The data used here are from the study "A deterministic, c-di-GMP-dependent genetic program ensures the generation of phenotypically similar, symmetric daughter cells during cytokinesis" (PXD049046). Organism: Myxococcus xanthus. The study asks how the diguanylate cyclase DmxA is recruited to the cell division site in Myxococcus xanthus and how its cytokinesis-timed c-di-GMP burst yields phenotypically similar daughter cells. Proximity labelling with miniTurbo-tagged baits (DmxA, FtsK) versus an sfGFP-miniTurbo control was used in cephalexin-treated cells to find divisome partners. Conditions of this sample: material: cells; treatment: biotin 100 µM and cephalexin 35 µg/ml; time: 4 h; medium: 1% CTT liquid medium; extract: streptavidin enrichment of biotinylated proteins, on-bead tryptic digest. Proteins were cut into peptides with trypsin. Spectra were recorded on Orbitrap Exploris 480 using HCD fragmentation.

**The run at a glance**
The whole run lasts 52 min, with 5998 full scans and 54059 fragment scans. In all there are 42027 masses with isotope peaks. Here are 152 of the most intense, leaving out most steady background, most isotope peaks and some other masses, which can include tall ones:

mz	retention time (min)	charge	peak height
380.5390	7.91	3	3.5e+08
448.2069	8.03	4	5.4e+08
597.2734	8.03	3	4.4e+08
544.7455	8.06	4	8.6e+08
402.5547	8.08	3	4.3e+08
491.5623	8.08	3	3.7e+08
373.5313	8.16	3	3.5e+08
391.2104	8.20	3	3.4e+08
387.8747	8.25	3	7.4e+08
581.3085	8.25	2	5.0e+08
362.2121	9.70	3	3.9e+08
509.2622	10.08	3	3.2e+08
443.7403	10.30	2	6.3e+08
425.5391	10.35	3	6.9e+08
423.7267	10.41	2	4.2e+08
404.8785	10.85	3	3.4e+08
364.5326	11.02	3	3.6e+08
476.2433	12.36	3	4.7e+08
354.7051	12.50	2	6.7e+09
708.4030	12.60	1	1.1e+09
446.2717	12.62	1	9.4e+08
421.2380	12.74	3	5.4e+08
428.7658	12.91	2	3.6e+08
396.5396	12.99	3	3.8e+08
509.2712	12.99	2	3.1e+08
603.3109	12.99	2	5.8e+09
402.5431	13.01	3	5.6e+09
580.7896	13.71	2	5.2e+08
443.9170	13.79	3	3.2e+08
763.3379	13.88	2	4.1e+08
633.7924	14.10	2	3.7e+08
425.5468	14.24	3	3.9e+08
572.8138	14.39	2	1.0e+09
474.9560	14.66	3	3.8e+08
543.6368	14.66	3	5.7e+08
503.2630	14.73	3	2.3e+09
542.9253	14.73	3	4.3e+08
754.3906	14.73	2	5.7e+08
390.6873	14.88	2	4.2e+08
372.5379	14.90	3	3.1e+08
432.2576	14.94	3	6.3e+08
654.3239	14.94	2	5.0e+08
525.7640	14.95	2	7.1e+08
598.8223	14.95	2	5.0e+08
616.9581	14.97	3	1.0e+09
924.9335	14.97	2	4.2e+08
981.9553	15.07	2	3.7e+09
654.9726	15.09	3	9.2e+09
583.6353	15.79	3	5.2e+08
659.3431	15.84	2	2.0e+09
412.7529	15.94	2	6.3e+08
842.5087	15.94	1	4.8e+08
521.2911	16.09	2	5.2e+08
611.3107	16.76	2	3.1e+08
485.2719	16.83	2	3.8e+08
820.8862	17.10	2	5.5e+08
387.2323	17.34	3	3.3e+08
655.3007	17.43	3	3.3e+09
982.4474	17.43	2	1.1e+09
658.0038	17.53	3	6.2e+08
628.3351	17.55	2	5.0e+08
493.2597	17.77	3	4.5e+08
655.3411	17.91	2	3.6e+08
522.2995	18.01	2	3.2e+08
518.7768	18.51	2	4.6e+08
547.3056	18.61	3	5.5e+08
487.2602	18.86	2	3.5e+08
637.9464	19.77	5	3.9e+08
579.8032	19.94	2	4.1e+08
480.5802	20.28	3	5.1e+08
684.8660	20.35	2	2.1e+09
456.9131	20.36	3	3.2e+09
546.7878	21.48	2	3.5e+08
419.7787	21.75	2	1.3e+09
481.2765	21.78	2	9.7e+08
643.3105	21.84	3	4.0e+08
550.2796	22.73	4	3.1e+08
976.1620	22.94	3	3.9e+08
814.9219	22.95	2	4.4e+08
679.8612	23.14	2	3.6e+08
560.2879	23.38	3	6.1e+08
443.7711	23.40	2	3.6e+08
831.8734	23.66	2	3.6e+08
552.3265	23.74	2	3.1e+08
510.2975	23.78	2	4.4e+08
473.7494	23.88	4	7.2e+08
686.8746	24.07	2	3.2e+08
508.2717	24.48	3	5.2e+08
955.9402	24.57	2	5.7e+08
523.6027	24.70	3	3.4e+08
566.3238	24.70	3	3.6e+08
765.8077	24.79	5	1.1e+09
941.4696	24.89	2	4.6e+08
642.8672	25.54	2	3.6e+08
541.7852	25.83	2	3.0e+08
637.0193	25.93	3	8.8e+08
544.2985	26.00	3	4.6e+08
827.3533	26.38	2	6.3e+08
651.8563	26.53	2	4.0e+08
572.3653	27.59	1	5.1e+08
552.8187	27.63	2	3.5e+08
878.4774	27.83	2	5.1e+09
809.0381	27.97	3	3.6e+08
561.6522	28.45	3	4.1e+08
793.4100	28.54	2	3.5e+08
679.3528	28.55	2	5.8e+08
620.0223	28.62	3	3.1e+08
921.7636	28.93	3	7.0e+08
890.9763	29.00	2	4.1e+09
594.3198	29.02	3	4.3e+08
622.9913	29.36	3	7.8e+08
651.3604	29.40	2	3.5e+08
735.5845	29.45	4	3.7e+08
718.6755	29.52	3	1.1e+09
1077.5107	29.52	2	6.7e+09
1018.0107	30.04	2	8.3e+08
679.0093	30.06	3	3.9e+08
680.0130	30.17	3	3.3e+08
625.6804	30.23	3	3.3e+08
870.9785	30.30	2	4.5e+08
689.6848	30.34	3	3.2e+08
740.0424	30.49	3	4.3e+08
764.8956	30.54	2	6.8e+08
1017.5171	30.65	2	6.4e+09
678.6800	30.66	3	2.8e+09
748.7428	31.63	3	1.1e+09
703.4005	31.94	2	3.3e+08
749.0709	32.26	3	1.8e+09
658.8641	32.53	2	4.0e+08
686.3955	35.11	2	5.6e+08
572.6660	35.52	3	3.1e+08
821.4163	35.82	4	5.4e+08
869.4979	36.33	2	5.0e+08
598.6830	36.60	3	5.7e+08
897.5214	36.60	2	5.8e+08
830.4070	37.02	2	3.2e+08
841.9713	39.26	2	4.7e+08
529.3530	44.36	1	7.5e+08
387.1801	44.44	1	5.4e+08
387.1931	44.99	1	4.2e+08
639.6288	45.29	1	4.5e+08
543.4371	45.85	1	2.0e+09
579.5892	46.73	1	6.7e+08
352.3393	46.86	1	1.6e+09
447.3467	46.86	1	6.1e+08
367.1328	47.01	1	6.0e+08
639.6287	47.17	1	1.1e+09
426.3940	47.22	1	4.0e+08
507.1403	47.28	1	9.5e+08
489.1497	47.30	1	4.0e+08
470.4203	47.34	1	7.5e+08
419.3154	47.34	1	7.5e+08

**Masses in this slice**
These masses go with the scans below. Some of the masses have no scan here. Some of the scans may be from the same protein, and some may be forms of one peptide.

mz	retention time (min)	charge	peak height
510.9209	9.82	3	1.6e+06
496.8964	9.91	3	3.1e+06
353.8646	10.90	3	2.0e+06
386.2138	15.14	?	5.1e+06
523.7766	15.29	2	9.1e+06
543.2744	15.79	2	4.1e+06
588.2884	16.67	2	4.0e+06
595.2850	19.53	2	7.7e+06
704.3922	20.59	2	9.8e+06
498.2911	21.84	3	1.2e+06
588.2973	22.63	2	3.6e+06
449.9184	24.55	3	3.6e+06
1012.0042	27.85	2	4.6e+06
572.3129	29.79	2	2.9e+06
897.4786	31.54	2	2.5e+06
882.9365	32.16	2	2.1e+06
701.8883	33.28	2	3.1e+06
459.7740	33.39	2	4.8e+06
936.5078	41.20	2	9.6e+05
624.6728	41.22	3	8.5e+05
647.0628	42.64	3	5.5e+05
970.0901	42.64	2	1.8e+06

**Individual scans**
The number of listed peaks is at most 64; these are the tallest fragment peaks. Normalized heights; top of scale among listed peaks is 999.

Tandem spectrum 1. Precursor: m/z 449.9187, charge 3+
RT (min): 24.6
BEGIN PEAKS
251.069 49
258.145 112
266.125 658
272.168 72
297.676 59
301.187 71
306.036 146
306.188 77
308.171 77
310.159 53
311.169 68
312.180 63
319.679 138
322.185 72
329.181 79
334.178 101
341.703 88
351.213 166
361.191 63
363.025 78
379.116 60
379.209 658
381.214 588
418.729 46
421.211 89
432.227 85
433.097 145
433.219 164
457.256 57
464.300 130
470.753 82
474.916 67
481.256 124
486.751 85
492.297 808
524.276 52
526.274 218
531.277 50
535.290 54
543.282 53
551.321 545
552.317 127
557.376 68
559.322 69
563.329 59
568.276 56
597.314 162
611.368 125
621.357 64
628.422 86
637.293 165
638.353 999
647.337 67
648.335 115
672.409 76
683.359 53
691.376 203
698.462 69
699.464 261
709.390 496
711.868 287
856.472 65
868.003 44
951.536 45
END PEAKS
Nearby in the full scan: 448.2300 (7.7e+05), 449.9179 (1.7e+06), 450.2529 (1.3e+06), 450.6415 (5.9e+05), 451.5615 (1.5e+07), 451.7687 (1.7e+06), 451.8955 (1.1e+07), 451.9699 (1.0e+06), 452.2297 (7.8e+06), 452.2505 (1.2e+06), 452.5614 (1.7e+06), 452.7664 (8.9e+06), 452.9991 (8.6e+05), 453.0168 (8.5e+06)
Ion assignments:
381.214: y3 +YAK
551.321: y5 +GI
638.353: y6 +S
319.679: y6++
709.390: y7 +A
266.125: b3 +GHA
379.209: b4 +I
492.297: b5 +L
311.169: y6-NH3++
691.376: y7-H2O
951.536: y9-H2O
621.357: b6-H2O
418.729: b9-H2O++
351.213: a4
464.300: a5
258.145: int(SGI)
329.181: int(ASGI)
334.178: int(GIY)
421.211: int(SGIY)
Best match: GHAILFASGIYAK
Match confidence: fair, 65%
Other possibilities: GHALLFASGIYAK (speculative, 35%)

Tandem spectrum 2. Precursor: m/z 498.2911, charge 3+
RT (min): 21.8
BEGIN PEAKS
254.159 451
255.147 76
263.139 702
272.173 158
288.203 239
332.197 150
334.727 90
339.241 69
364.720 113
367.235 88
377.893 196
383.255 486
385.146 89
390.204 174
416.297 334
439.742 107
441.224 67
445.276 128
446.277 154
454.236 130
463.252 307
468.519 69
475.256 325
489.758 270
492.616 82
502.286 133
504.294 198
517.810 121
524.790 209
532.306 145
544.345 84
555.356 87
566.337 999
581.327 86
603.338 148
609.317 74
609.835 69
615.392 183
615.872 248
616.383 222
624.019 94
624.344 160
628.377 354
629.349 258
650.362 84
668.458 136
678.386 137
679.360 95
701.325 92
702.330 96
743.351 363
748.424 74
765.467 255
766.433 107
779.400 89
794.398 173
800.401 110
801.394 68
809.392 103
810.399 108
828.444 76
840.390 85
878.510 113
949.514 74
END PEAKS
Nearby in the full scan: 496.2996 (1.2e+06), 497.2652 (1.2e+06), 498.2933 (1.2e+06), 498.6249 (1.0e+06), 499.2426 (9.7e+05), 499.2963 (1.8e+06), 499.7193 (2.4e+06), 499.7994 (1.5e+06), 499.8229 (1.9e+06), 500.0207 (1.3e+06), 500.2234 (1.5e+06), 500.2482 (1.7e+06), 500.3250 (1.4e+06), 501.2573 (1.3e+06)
Ion assignments:
332.197: y4
445.276: y5 +L
544.345: y6 +V
615.392: y7 +A
502.286: y11++
678.386: y14++ +VRP
779.400: b7
390.204: b7++
439.742: b8++ +V
949.514: b9 +A
475.256: b9++
524.790: b10++ +V
581.327: b11++ +L
609.835: b12++ +G
492.616: parent-NH3+++
Best match: HVRPGMTVAVLGAGK
Match confidence: good, 90%

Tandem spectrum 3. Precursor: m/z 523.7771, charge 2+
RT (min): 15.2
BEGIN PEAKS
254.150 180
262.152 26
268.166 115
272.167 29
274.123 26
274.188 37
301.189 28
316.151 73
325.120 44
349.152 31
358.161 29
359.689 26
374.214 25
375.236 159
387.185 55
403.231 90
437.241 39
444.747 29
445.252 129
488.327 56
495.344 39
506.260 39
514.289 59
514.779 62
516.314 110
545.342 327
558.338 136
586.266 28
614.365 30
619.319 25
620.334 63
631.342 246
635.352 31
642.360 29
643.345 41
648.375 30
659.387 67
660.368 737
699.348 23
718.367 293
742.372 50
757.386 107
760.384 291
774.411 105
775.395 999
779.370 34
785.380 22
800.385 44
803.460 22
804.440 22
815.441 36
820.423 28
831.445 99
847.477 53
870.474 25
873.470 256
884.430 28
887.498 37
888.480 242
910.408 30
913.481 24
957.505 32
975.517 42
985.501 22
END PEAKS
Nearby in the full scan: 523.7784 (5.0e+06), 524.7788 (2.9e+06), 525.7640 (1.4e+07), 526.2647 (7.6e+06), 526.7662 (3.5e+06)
Ion assignments:
374.214: y3 +QAR
445.252: y4 +A
558.338: y5 +L
718.367: y6 +C(+57.02)
359.689: y6++
831.445: y7 +L
Best match: SGALC(+57.02)LAQAR
Match confidence: good, 85%
Looks chimeric with: ATLEDLGQAK/2 at m/z 523.28, with y4 403.231, y5 516.314, y6 631.342, y7 760.384, y8 873.470

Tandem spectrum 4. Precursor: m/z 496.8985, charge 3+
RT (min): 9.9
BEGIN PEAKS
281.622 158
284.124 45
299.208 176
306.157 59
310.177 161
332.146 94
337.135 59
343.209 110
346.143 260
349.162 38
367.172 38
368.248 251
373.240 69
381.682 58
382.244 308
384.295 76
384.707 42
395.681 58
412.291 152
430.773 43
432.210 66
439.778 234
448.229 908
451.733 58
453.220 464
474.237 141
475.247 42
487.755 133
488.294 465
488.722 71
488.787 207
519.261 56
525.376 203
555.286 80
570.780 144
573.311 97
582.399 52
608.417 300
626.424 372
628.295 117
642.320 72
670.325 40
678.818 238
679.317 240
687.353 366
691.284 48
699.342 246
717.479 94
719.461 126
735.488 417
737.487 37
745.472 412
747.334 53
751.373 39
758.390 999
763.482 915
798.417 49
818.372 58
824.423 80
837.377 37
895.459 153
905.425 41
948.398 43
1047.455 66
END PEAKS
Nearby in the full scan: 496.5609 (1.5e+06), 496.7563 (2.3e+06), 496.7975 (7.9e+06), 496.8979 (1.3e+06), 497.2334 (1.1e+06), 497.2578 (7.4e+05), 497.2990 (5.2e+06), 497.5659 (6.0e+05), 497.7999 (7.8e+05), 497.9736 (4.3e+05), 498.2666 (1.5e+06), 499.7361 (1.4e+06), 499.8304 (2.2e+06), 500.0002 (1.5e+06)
Ion assignments:
555.286: y5
642.320: y6 +S
699.342: y7 +G
798.417: y8 +V
281.622: b5++
691.284: b6 +E
346.143: b6++
395.681: b7++ +V
337.135: b6-H2O++
Best match: HTAHDEVGSGPERP
Match confidence: tentative, 60%

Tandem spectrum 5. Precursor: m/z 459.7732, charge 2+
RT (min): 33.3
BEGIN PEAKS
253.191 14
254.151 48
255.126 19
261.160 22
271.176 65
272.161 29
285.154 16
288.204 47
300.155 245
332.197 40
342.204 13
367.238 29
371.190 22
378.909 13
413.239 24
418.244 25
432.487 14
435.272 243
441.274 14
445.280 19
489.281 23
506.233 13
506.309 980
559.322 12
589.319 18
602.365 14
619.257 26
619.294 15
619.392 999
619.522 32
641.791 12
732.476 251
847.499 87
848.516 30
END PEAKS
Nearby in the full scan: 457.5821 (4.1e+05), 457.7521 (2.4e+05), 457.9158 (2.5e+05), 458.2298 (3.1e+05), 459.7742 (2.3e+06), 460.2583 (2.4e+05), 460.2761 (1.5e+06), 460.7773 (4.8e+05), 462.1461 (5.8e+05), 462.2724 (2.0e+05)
Ion assignments:
288.204: y2 +LR
435.272: y3 +F
506.309: y4 +A
619.392: y5 +L
732.476: y6 +I
847.499: y7 +D
300.155: b3 +ADI
413.239: b4 +L
271.176: y2-NH3
418.244: y3-NH3
489.281: y4-NH3
602.365: y5-NH3
272.161: a3
261.160: int(FL)
332.197: int(LAF)
342.204: int(DIL)
445.280: int(ILAF)
Best match: ADILAFLR
Match confidence: firm, 99%

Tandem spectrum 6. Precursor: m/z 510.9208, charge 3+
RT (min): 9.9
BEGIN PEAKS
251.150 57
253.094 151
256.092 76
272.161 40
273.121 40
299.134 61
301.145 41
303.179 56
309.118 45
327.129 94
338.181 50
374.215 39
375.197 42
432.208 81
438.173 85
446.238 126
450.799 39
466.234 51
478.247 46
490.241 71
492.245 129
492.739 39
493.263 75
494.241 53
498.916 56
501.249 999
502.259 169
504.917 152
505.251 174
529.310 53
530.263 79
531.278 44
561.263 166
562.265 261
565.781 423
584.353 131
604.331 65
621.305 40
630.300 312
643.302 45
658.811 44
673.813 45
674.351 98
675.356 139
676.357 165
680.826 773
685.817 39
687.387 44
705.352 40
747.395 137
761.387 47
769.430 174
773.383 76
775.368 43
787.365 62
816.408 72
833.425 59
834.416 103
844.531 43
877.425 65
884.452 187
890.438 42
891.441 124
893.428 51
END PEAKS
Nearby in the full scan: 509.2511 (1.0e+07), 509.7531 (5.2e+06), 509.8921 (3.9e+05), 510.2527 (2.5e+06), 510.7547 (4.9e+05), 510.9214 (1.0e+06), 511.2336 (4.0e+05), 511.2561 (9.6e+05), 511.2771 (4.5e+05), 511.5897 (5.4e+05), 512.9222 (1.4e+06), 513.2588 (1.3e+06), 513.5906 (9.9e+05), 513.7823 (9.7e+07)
Ion assignments:
303.179: y2 +QR
466.234: y7++
530.263: y8++ +Q
565.781: y9++ +A
630.300: y10++ +E
680.826: y11++ +T
272.161: b3 +GLT
643.302: y5-NH3
504.917: parent-H2O+++
505.251: parent-NH3+++
Best match: GLTEAQRDEEVQR
Match confidence: firm, 99%
Looks chimeric with: HDGQPLAQR/2 at m/z 511.26, with b2 253.094, y3 374.215, b4 438.173, y5 584.353, y7 769.430

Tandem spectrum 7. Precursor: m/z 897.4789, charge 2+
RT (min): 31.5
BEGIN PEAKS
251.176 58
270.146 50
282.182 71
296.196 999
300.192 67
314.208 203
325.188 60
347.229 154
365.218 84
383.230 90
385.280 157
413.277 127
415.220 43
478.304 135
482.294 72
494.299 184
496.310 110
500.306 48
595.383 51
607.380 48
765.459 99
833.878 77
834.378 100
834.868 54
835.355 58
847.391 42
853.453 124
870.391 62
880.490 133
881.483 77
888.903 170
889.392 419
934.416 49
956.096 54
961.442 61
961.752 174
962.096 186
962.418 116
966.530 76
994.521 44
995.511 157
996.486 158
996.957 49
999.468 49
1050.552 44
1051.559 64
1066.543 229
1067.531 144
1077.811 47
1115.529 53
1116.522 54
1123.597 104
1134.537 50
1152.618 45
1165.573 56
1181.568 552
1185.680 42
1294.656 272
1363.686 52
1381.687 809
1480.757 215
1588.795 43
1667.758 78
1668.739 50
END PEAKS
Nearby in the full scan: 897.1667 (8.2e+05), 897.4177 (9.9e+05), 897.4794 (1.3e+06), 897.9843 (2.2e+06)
Ion assignments:
347.229: y3 +VTK
494.299: y4 +F
607.380: y5 +L
765.459: y7 +SA
995.511: y9 +DD
1066.543: y10 +A
1181.568: y11 +D
1294.656: y12 +L
1381.687: y13 +S
1480.757: y14 +V
314.208: b3 +VTL
413.277: b4 +V
500.306: b5 +S
1363.686: y13-H2O
296.196: b3-H2O
482.294: b5-H2O
595.383: b6-H2O
385.280: a4
282.182: int(LVS-H2O)
300.192: int(LVS)
415.220: int(VSLD)
Best match: VTLVSLDADDSALFVTK
Match confidence: firm, 99%

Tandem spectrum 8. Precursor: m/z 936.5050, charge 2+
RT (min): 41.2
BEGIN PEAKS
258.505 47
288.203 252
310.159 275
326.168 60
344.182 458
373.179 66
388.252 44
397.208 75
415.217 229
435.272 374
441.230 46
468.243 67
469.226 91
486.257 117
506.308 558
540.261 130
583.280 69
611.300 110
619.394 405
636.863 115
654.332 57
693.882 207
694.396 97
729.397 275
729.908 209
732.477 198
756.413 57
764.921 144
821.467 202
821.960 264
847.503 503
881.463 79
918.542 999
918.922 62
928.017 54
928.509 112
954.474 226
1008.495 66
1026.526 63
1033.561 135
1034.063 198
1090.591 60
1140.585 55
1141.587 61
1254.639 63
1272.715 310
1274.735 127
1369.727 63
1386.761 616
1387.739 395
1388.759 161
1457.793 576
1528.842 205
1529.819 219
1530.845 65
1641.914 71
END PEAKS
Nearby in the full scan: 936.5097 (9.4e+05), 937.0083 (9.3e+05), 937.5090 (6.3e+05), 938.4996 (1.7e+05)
Against scan 5, the neutral mass is about 953.46 Da heavier. Recurring here: that scan's y2, y3, y4, y5, y6 and y7.
Ion assignments:
288.203: y2 +LR
435.272: y3 +F
506.308: y4 +A
619.394: y5 +L
732.477: y6 +I
847.503: y7 +D
918.542: y8 +A
1272.715: y9 +K(+226.08)
636.863: y9++
1386.761: y10 +N
693.882: y10++
1457.793: y11 +A
729.397: y11++
1528.842: y12 +A
764.921: y12++
1641.914: y13 +L
821.467: y13++
344.182: b3 +TEL
415.217: b4 +A
486.257: b5 +A
954.474: b7 +NK(+226.08)
1369.727: y10-NH3
756.413: y12-NH3++
326.168: b3-H2O
397.208: b4-H2O
468.243: b5-H2O
583.280: b6-NH3
469.226: b7-NH3++
540.261: int(ANK(+226.08))
611.300: int(AANK(+226.08))
654.332: int(K(+226.08)ADI)
Best match: TELAANK(+226.08)ADILAFLR
Match confidence: good, 90%

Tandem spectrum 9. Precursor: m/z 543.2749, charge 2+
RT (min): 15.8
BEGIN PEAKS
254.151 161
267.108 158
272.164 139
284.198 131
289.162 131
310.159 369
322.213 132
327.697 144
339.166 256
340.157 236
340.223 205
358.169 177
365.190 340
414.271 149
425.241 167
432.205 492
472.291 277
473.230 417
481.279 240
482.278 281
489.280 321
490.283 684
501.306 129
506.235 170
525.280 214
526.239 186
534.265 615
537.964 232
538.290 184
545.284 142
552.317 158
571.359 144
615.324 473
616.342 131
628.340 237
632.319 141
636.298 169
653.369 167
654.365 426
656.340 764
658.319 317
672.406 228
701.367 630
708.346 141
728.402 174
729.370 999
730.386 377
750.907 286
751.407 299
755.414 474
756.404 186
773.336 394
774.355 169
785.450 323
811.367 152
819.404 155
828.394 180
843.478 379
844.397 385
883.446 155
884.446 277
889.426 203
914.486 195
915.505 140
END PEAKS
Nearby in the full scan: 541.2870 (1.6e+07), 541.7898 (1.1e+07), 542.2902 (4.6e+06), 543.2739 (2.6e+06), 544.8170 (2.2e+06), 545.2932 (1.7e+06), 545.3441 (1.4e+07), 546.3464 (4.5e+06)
Ion assignments:
432.205: y3 +PC(+57.02)R
545.284: y4 +L
632.319: y5 +S
729.370: y6 +P
365.190: y6++
844.397: y7 +D
751.407: b7
339.166: b3-H2O
340.157: b3-NH3
534.265: parent-H2O++
Best match: QLDPSLPC(+57.02)R
Match confidence: firm, 99%

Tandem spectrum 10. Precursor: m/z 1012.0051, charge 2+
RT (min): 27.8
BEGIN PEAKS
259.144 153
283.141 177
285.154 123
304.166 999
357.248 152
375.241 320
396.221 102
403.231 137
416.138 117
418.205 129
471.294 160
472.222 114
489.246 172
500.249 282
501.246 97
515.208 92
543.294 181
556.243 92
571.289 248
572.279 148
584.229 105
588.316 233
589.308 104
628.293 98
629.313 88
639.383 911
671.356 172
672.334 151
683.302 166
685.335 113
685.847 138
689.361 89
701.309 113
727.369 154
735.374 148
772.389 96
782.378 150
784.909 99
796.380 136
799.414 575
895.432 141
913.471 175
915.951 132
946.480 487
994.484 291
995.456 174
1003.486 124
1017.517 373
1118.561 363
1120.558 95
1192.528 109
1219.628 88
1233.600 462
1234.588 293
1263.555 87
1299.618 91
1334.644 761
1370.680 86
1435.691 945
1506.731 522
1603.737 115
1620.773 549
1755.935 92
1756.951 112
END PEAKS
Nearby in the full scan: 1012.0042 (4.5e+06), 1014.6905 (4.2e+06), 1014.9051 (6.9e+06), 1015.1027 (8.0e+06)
Ion assignments:
357.248: y3 +LPK
471.294: y4 +N
639.383: y6 +PA
799.414: y7 +C(+57.02)
946.480: y8 +F
1017.517: y9 +A
1118.561: y10 +T
1233.600: y11 +D
1334.644: y12 +T
1435.691: y13 +T
1506.731: y14 +A
1620.773: y15 +N
304.166: b3 +VGF
403.231: b4 +V
588.316: b6 +NA
689.361: b7 +T
1603.737: y15-NH3
500.249: b5-NH3
571.289: b6-NH3
671.356: b7-H2O
672.334: b7-NH3
375.241: a4
1003.486: parent-NH3++
283.141: int(PAN)
285.154: int(VNA)
396.221: int(PANL)
Best match: VGFVNATTDTAFC(+57.02)PANLPK
Match confidence: firm, 99%

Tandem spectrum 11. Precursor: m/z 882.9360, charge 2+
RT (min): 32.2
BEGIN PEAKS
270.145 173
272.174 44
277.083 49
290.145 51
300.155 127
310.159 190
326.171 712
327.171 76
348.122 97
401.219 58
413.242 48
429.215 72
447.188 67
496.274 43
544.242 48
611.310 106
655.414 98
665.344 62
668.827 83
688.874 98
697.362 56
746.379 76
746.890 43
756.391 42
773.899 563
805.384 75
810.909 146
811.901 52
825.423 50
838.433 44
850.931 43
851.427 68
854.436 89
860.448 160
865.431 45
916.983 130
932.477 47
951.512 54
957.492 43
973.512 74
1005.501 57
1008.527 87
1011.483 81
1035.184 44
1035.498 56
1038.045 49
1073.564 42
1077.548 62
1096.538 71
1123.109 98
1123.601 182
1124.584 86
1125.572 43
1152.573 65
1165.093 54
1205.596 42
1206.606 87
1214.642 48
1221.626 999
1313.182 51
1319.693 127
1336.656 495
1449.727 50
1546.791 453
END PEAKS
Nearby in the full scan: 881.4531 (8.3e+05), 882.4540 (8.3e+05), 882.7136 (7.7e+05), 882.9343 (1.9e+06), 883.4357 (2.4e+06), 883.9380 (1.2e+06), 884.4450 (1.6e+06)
Ion assignments:
290.145: y2 +DR
697.362: y5 +FFI
825.423: y6 +Q
1011.483: y8 +EG
1124.584: y9 +L
1221.626: y10 +P
611.310: y10++
1336.656: y11 +D
668.827: y11++
1449.727: y12 +I
1546.791: y13 +P
773.899: y13++
429.215: b4
544.242: b5 +D
865.431: y7-NH3
401.219: a4
850.931: parent-CH4SO++
300.155: int(LEG)
326.171: int(PID)
665.344: int(PIDPLE)
851.427: parent-CH4SO++ 13C
Best match: AM(+15.99)PIDPLEGQFFIDR
Match confidence: firm, 99%

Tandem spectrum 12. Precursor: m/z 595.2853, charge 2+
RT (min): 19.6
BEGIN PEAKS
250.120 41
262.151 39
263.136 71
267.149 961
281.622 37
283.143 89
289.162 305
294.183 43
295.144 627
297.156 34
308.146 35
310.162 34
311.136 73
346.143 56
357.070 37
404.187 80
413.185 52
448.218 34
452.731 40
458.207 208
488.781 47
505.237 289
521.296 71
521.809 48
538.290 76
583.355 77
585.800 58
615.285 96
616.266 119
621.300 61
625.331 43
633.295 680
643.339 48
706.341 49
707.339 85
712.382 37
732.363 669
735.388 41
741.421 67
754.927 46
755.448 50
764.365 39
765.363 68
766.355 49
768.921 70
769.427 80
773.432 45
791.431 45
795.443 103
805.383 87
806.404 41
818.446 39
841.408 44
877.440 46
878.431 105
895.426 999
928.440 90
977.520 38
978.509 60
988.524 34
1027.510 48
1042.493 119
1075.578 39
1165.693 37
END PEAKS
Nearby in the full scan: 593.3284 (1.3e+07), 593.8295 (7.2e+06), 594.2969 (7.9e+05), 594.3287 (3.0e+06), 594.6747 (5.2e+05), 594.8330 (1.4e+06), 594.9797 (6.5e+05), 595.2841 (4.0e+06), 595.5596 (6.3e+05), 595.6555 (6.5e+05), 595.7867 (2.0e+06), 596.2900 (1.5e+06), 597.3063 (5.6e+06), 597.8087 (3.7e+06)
Ion assignments:
289.162: y3 +GGR
404.187: y4 +D
505.237: y5 +T
633.295: y6 +Q
732.363: y7 +V
895.426: y8 +Y
448.218: y8++
1042.493: y9 +F
295.144: b2 +FF
458.207: b3 +Y
615.285: y6-H2O
616.266: y6-NH3
308.146: y6-H2O++
267.149: a2
263.136: int(YV)
283.143: int(FY-CO)
311.136: int(FY)
Best match: FFYVQTDGGR
Match confidence: firm, 99%

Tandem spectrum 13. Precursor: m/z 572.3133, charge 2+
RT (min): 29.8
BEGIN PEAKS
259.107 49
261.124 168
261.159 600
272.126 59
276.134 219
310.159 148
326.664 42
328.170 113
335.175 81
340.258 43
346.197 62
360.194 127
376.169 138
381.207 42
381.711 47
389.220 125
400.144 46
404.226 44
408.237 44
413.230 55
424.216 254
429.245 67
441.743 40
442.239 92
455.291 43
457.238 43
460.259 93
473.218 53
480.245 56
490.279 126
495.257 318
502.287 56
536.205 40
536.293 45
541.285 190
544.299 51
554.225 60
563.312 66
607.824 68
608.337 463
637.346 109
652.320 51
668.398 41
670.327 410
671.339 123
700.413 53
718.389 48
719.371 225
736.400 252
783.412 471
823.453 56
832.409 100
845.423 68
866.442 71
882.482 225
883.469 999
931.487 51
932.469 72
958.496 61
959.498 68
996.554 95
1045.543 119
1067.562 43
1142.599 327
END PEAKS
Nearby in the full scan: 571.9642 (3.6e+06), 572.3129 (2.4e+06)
Ion assignments:
424.216: y3 +YNK
495.257: y4 +A
608.337: y5 +L
736.400: y6 +Q
442.239: y7++ +F
996.554: y8 +L
261.159: b2 +FL
536.293: b4 +FQ
883.469: b7 +LAY
719.371: y6-NH3
360.194: y6-NH3++
866.442: b7-NH3
563.312: parent-H2O++
276.134: int(FQ)
389.220: int(LFQ)
460.259: int(FQLA)
Best match: FLFQLAYNK
Match confidence: firm, 99%
Looks chimeric with: PFMPVPYVIEQTHR/3 at m/z 571.96, with b3 376.169, y4 541.285, y5 670.327, y6 783.412, b7 832.409, y7 882.482, y8 1045.543, y9 1142.599

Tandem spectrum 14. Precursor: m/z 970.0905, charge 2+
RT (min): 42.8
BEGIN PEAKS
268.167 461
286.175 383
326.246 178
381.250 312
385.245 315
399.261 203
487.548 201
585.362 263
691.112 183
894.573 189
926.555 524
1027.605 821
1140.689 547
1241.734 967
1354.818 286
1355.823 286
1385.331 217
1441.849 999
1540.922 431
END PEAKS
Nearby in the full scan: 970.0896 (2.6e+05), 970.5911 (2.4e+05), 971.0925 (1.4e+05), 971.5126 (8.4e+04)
Ion assignments:
926.555: y8
1027.605: y9 +T
1140.689: y10 +L
1241.734: y11 +T
1354.818: y12 +L
1441.849: y13 +S
1540.922: y14 +V
286.175: b3 +IAT
399.261: b4 +L
585.362: b6 +VS
268.167: b3-H2O
381.250: b4-H2O
894.573: b9-H2O
326.246: int(LVI)
385.245: int(ATLV)
1355.823: y12 13C
Best match: IATLVSLTLTPLVIEEVK
Match confidence: good, 90%

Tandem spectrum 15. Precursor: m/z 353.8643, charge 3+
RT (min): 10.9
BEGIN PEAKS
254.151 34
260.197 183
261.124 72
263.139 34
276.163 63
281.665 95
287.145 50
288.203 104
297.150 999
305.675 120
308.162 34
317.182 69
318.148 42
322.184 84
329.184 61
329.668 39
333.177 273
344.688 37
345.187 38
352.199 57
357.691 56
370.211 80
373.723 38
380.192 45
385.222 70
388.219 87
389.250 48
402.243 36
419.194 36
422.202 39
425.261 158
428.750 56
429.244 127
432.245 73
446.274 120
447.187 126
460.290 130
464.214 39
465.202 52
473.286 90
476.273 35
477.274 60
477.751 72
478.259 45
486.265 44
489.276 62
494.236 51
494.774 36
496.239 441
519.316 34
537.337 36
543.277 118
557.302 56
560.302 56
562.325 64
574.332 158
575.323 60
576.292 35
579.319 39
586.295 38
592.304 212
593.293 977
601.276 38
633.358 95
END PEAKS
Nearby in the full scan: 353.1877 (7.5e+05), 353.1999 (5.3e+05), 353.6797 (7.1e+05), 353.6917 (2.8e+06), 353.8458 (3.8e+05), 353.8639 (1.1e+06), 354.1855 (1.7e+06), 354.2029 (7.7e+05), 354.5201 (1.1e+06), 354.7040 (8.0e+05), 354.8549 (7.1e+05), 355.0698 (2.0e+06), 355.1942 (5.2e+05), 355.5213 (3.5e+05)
Ion assignments:
288.203: y2 +LR
425.261: y3 +H
562.325: y4 +H
281.665: y4++
633.358: y5 +A
317.182: y5++
373.723: y6++ +L
494.774: y8++ +NQ
429.244: y7-NH3++
486.265: y8-NH3++
Best match: ANQLAHHLR
Match confidence: good, 90%

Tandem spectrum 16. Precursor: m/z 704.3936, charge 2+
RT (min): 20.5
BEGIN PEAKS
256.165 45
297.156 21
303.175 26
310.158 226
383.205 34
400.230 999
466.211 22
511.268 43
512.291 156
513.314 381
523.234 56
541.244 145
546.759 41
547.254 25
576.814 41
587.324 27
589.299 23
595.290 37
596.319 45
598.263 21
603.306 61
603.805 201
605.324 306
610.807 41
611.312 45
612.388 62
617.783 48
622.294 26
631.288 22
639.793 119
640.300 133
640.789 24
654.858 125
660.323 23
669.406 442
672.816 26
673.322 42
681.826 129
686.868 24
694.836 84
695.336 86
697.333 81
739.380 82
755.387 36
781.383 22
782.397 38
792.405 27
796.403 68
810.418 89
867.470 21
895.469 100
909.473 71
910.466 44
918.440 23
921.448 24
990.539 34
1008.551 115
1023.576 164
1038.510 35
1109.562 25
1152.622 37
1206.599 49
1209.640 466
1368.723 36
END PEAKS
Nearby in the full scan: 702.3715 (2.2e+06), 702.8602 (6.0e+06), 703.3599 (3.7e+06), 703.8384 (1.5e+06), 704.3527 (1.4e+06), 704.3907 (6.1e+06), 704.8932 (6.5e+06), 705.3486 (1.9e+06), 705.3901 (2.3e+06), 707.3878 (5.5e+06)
Ion assignments:
303.175: y2 +QR
400.230: y3 +P
513.314: y4 +L
612.388: y5 +V
669.406: y6 +G
1023.576: y7 +K(+226.08)
512.291: y7++
1152.622: y8 +E
576.814: y8++
1209.640: y9 +G
605.324: y9++
654.858: y10++ +V
256.165: b3 +VVG
739.380: b5 +EK(+226.08)
796.403: b6 +G
895.469: b7 +V
1008.551: b8 +L
383.205: y3-NH3
596.319: y9-H2O++
990.539: b8-H2O
867.470: a7
511.268: int(K(+226.08)GV)
523.234: int(GEK(+226.08)-H2O)
541.244: int(GEK(+226.08))
598.263: int(GEK(+226.08)G)
Best match: VVGEK(+226.08)GVLPQR
Match confidence: good, 90%

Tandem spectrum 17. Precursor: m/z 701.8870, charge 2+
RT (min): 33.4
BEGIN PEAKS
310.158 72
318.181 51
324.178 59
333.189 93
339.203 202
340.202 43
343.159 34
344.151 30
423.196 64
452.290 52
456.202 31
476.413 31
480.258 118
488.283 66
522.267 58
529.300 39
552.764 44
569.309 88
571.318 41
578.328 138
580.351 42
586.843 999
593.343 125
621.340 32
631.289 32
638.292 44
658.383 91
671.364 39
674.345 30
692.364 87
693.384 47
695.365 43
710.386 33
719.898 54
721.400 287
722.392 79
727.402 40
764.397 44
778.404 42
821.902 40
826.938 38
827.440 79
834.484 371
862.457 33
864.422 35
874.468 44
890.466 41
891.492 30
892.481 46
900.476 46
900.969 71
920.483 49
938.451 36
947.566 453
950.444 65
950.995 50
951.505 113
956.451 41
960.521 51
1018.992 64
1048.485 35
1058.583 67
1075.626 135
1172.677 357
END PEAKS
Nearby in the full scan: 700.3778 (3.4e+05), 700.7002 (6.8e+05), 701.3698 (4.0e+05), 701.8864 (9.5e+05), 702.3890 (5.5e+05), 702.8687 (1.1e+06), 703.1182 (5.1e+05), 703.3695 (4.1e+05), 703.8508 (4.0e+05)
Ion assignments:
333.189: y3 +GTR
480.258: y4 +F
593.343: y5 +L
721.400: y6 +Q
834.484: y7 +L
947.566: y8 +L
1075.626: y9 +Q
1172.677: y10 +P
586.843: y10++
578.328: y10-NH3++
318.181: int(LFG)
339.203: int(PQL)
452.290: int(PQLL)
Best match: TEPQLLQLFGTR
Match confidence: firm, 99%

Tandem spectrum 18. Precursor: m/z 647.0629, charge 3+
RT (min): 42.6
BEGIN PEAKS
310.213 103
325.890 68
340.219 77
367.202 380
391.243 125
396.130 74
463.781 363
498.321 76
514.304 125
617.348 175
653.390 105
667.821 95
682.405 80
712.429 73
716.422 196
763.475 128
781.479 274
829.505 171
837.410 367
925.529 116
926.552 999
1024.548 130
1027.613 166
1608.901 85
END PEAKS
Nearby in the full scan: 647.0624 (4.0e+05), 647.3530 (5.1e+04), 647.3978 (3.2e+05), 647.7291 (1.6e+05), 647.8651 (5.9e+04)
Ion assignments:
617.348: y5
716.422: y6 +V
829.505: y7 +L
926.552: y8 +P
463.781: y8++
1027.613: y9 +T
514.304: y9++
498.321: b5
712.429: y13-H2O++
781.479: b8-H2O
310.213: int(PLV)
Best match: IATLVSLTLTPLVIEEVK
Match confidence: good, 90%

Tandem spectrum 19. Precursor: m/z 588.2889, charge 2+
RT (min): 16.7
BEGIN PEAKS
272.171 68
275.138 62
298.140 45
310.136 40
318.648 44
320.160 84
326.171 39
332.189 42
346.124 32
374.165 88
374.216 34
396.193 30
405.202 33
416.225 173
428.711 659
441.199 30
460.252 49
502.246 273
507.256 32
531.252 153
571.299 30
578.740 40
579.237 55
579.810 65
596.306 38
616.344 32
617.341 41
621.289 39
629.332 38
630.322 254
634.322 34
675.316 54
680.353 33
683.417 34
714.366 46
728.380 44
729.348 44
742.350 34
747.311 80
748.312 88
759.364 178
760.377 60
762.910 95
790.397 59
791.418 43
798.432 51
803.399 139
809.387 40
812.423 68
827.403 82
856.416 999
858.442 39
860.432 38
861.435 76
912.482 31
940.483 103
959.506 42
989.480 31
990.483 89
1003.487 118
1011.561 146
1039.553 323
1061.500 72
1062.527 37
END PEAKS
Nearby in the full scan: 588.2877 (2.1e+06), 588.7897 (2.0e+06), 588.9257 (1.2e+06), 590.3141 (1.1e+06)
Ion assignments:
272.171: y2 +PR
416.225: y4 +GS
531.252: y5 +D
630.322: y6 +V
759.364: y7 +E
856.416: y8 +P
428.711: y8++
1003.487: y9 +F
502.246: y9++
320.160: b3 +TAF
326.171: int(PEV)
441.199: int(PEVD)
Best match: TAFPEVDGSPR
Match confidence: firm, 99%

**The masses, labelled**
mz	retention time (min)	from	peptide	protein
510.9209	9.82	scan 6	GLTEAQRDEEVQR	Non-ribosomal peptide synthase MxaA (Q1D3T0)
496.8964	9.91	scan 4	HTAHDEVGSGPERP (uncertain)	Non-ribosomal peptide synthase MxaA (Q1D3T0), if the peptide is right
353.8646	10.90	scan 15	ANQLAHHLR	Non-ribosomal peptide synthase MxaA (Q1D3T0)
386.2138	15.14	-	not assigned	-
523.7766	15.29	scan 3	SGALC(+57.02)LAQAR	L-erythro-3,5-diaminohexanoate dehydrogenase N-terminal domain-containing protein (Q1D459)
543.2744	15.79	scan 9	QLDPSLPC(+57.02)R	L-erythro-3,5-diaminohexanoate dehydrogenase N-terminal domain-containing protein (Q1D459)
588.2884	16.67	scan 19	TAFPEVDGSPR	Non-ribosomal peptide synthase MxaA (Q1D3T0)
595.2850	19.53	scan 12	FFYVQTDGGR	Uncharacterized protein (Q1D2V4)
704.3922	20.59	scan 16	VVGEK(+226.08)GVLPQR	L-erythro-3,5-diaminohexanoate dehydrogenase N-terminal domain-containing protein (Q1D459)
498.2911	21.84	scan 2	HVRPGMTVAVLGAGK	L-erythro-3,5-diaminohexanoate dehydrogenase N-terminal domain-containing protein (Q1D459)
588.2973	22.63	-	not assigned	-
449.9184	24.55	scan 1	GHAILFASGIYAK (I or L uncertain)	L-erythro-3,5-diaminohexanoate dehydrogenase N-terminal domain-containing protein (Q1D459)
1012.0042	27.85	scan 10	VGFVNATTDTAFC(+57.02)PANLPK	Uncharacterized protein (Q1D2V4)
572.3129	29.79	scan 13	FLFQLAYNK	pilG
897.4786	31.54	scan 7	VTLVSLDADDSALFVTK	Non-ribosomal peptide synthase MxaA (Q1D3T0)
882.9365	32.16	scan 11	AM(+15.99)PIDPLEGQFFIDR	pilG
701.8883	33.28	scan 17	TEPQLLQLFGTR	L-erythro-3,5-diaminohexanoate dehydrogenase N-terminal domain-containing protein (Q1D459)
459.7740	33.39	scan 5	ADILAFLR	Non-ribosomal peptide synthase MxaA (Q1D3T0)
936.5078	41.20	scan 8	TELAANK(+226.08)ADILAFLR	Non-ribosomal peptide synthase MxaA (Q1D3T0)
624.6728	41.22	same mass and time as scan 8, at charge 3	TELAANK(+226.08)ADILAFLR	Non-ribosomal peptide synthase MxaA (Q1D3T0)
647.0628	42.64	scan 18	IATLVSLTLTPLVIEEVK	L-erythro-3,5-diaminohexanoate dehydrogenase N-terminal domain-containing protein (Q1D459)
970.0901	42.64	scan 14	IATLVSLTLTPLVIEEVK	L-erythro-3,5-diaminohexanoate dehydrogenase N-terminal domain-containing protein (Q1D459)

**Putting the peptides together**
- Scans 1, 2, 3, 9, 14, 16, 17 and 18: 7 peptides of L-erythro-3,5-diaminohexanoate dehydrogenase N-terminal domain-containing protein (MXAN_4391, Q1D459). These scans cover residues 11-21, 24-32, 112-129, 142-154, 180-204 and 330-341 of its 343 residues.
- Scans 5, 6, 7, 8, 15 and 19: 6 peptides of Non-ribosomal peptide synthase MxaA (MXAN_4525, Q1D3T0). These scans cover residues 39-53, 130-140, 159-171, 191-207 and 571-579 of its 1515 residues. Scan 4 may belong here too.
- Scans 10 and 12: 2 peptides of Uncharacterized protein (MXAN_4860, Q1D2V4). These scans cover residues 215-233 and 257-266 of its 322 residues.
- Scans 11 and 13: 2 peptides of PilG (pilG, O30384). These scans cover residues 158-166 and 275-289 of its 331 residues.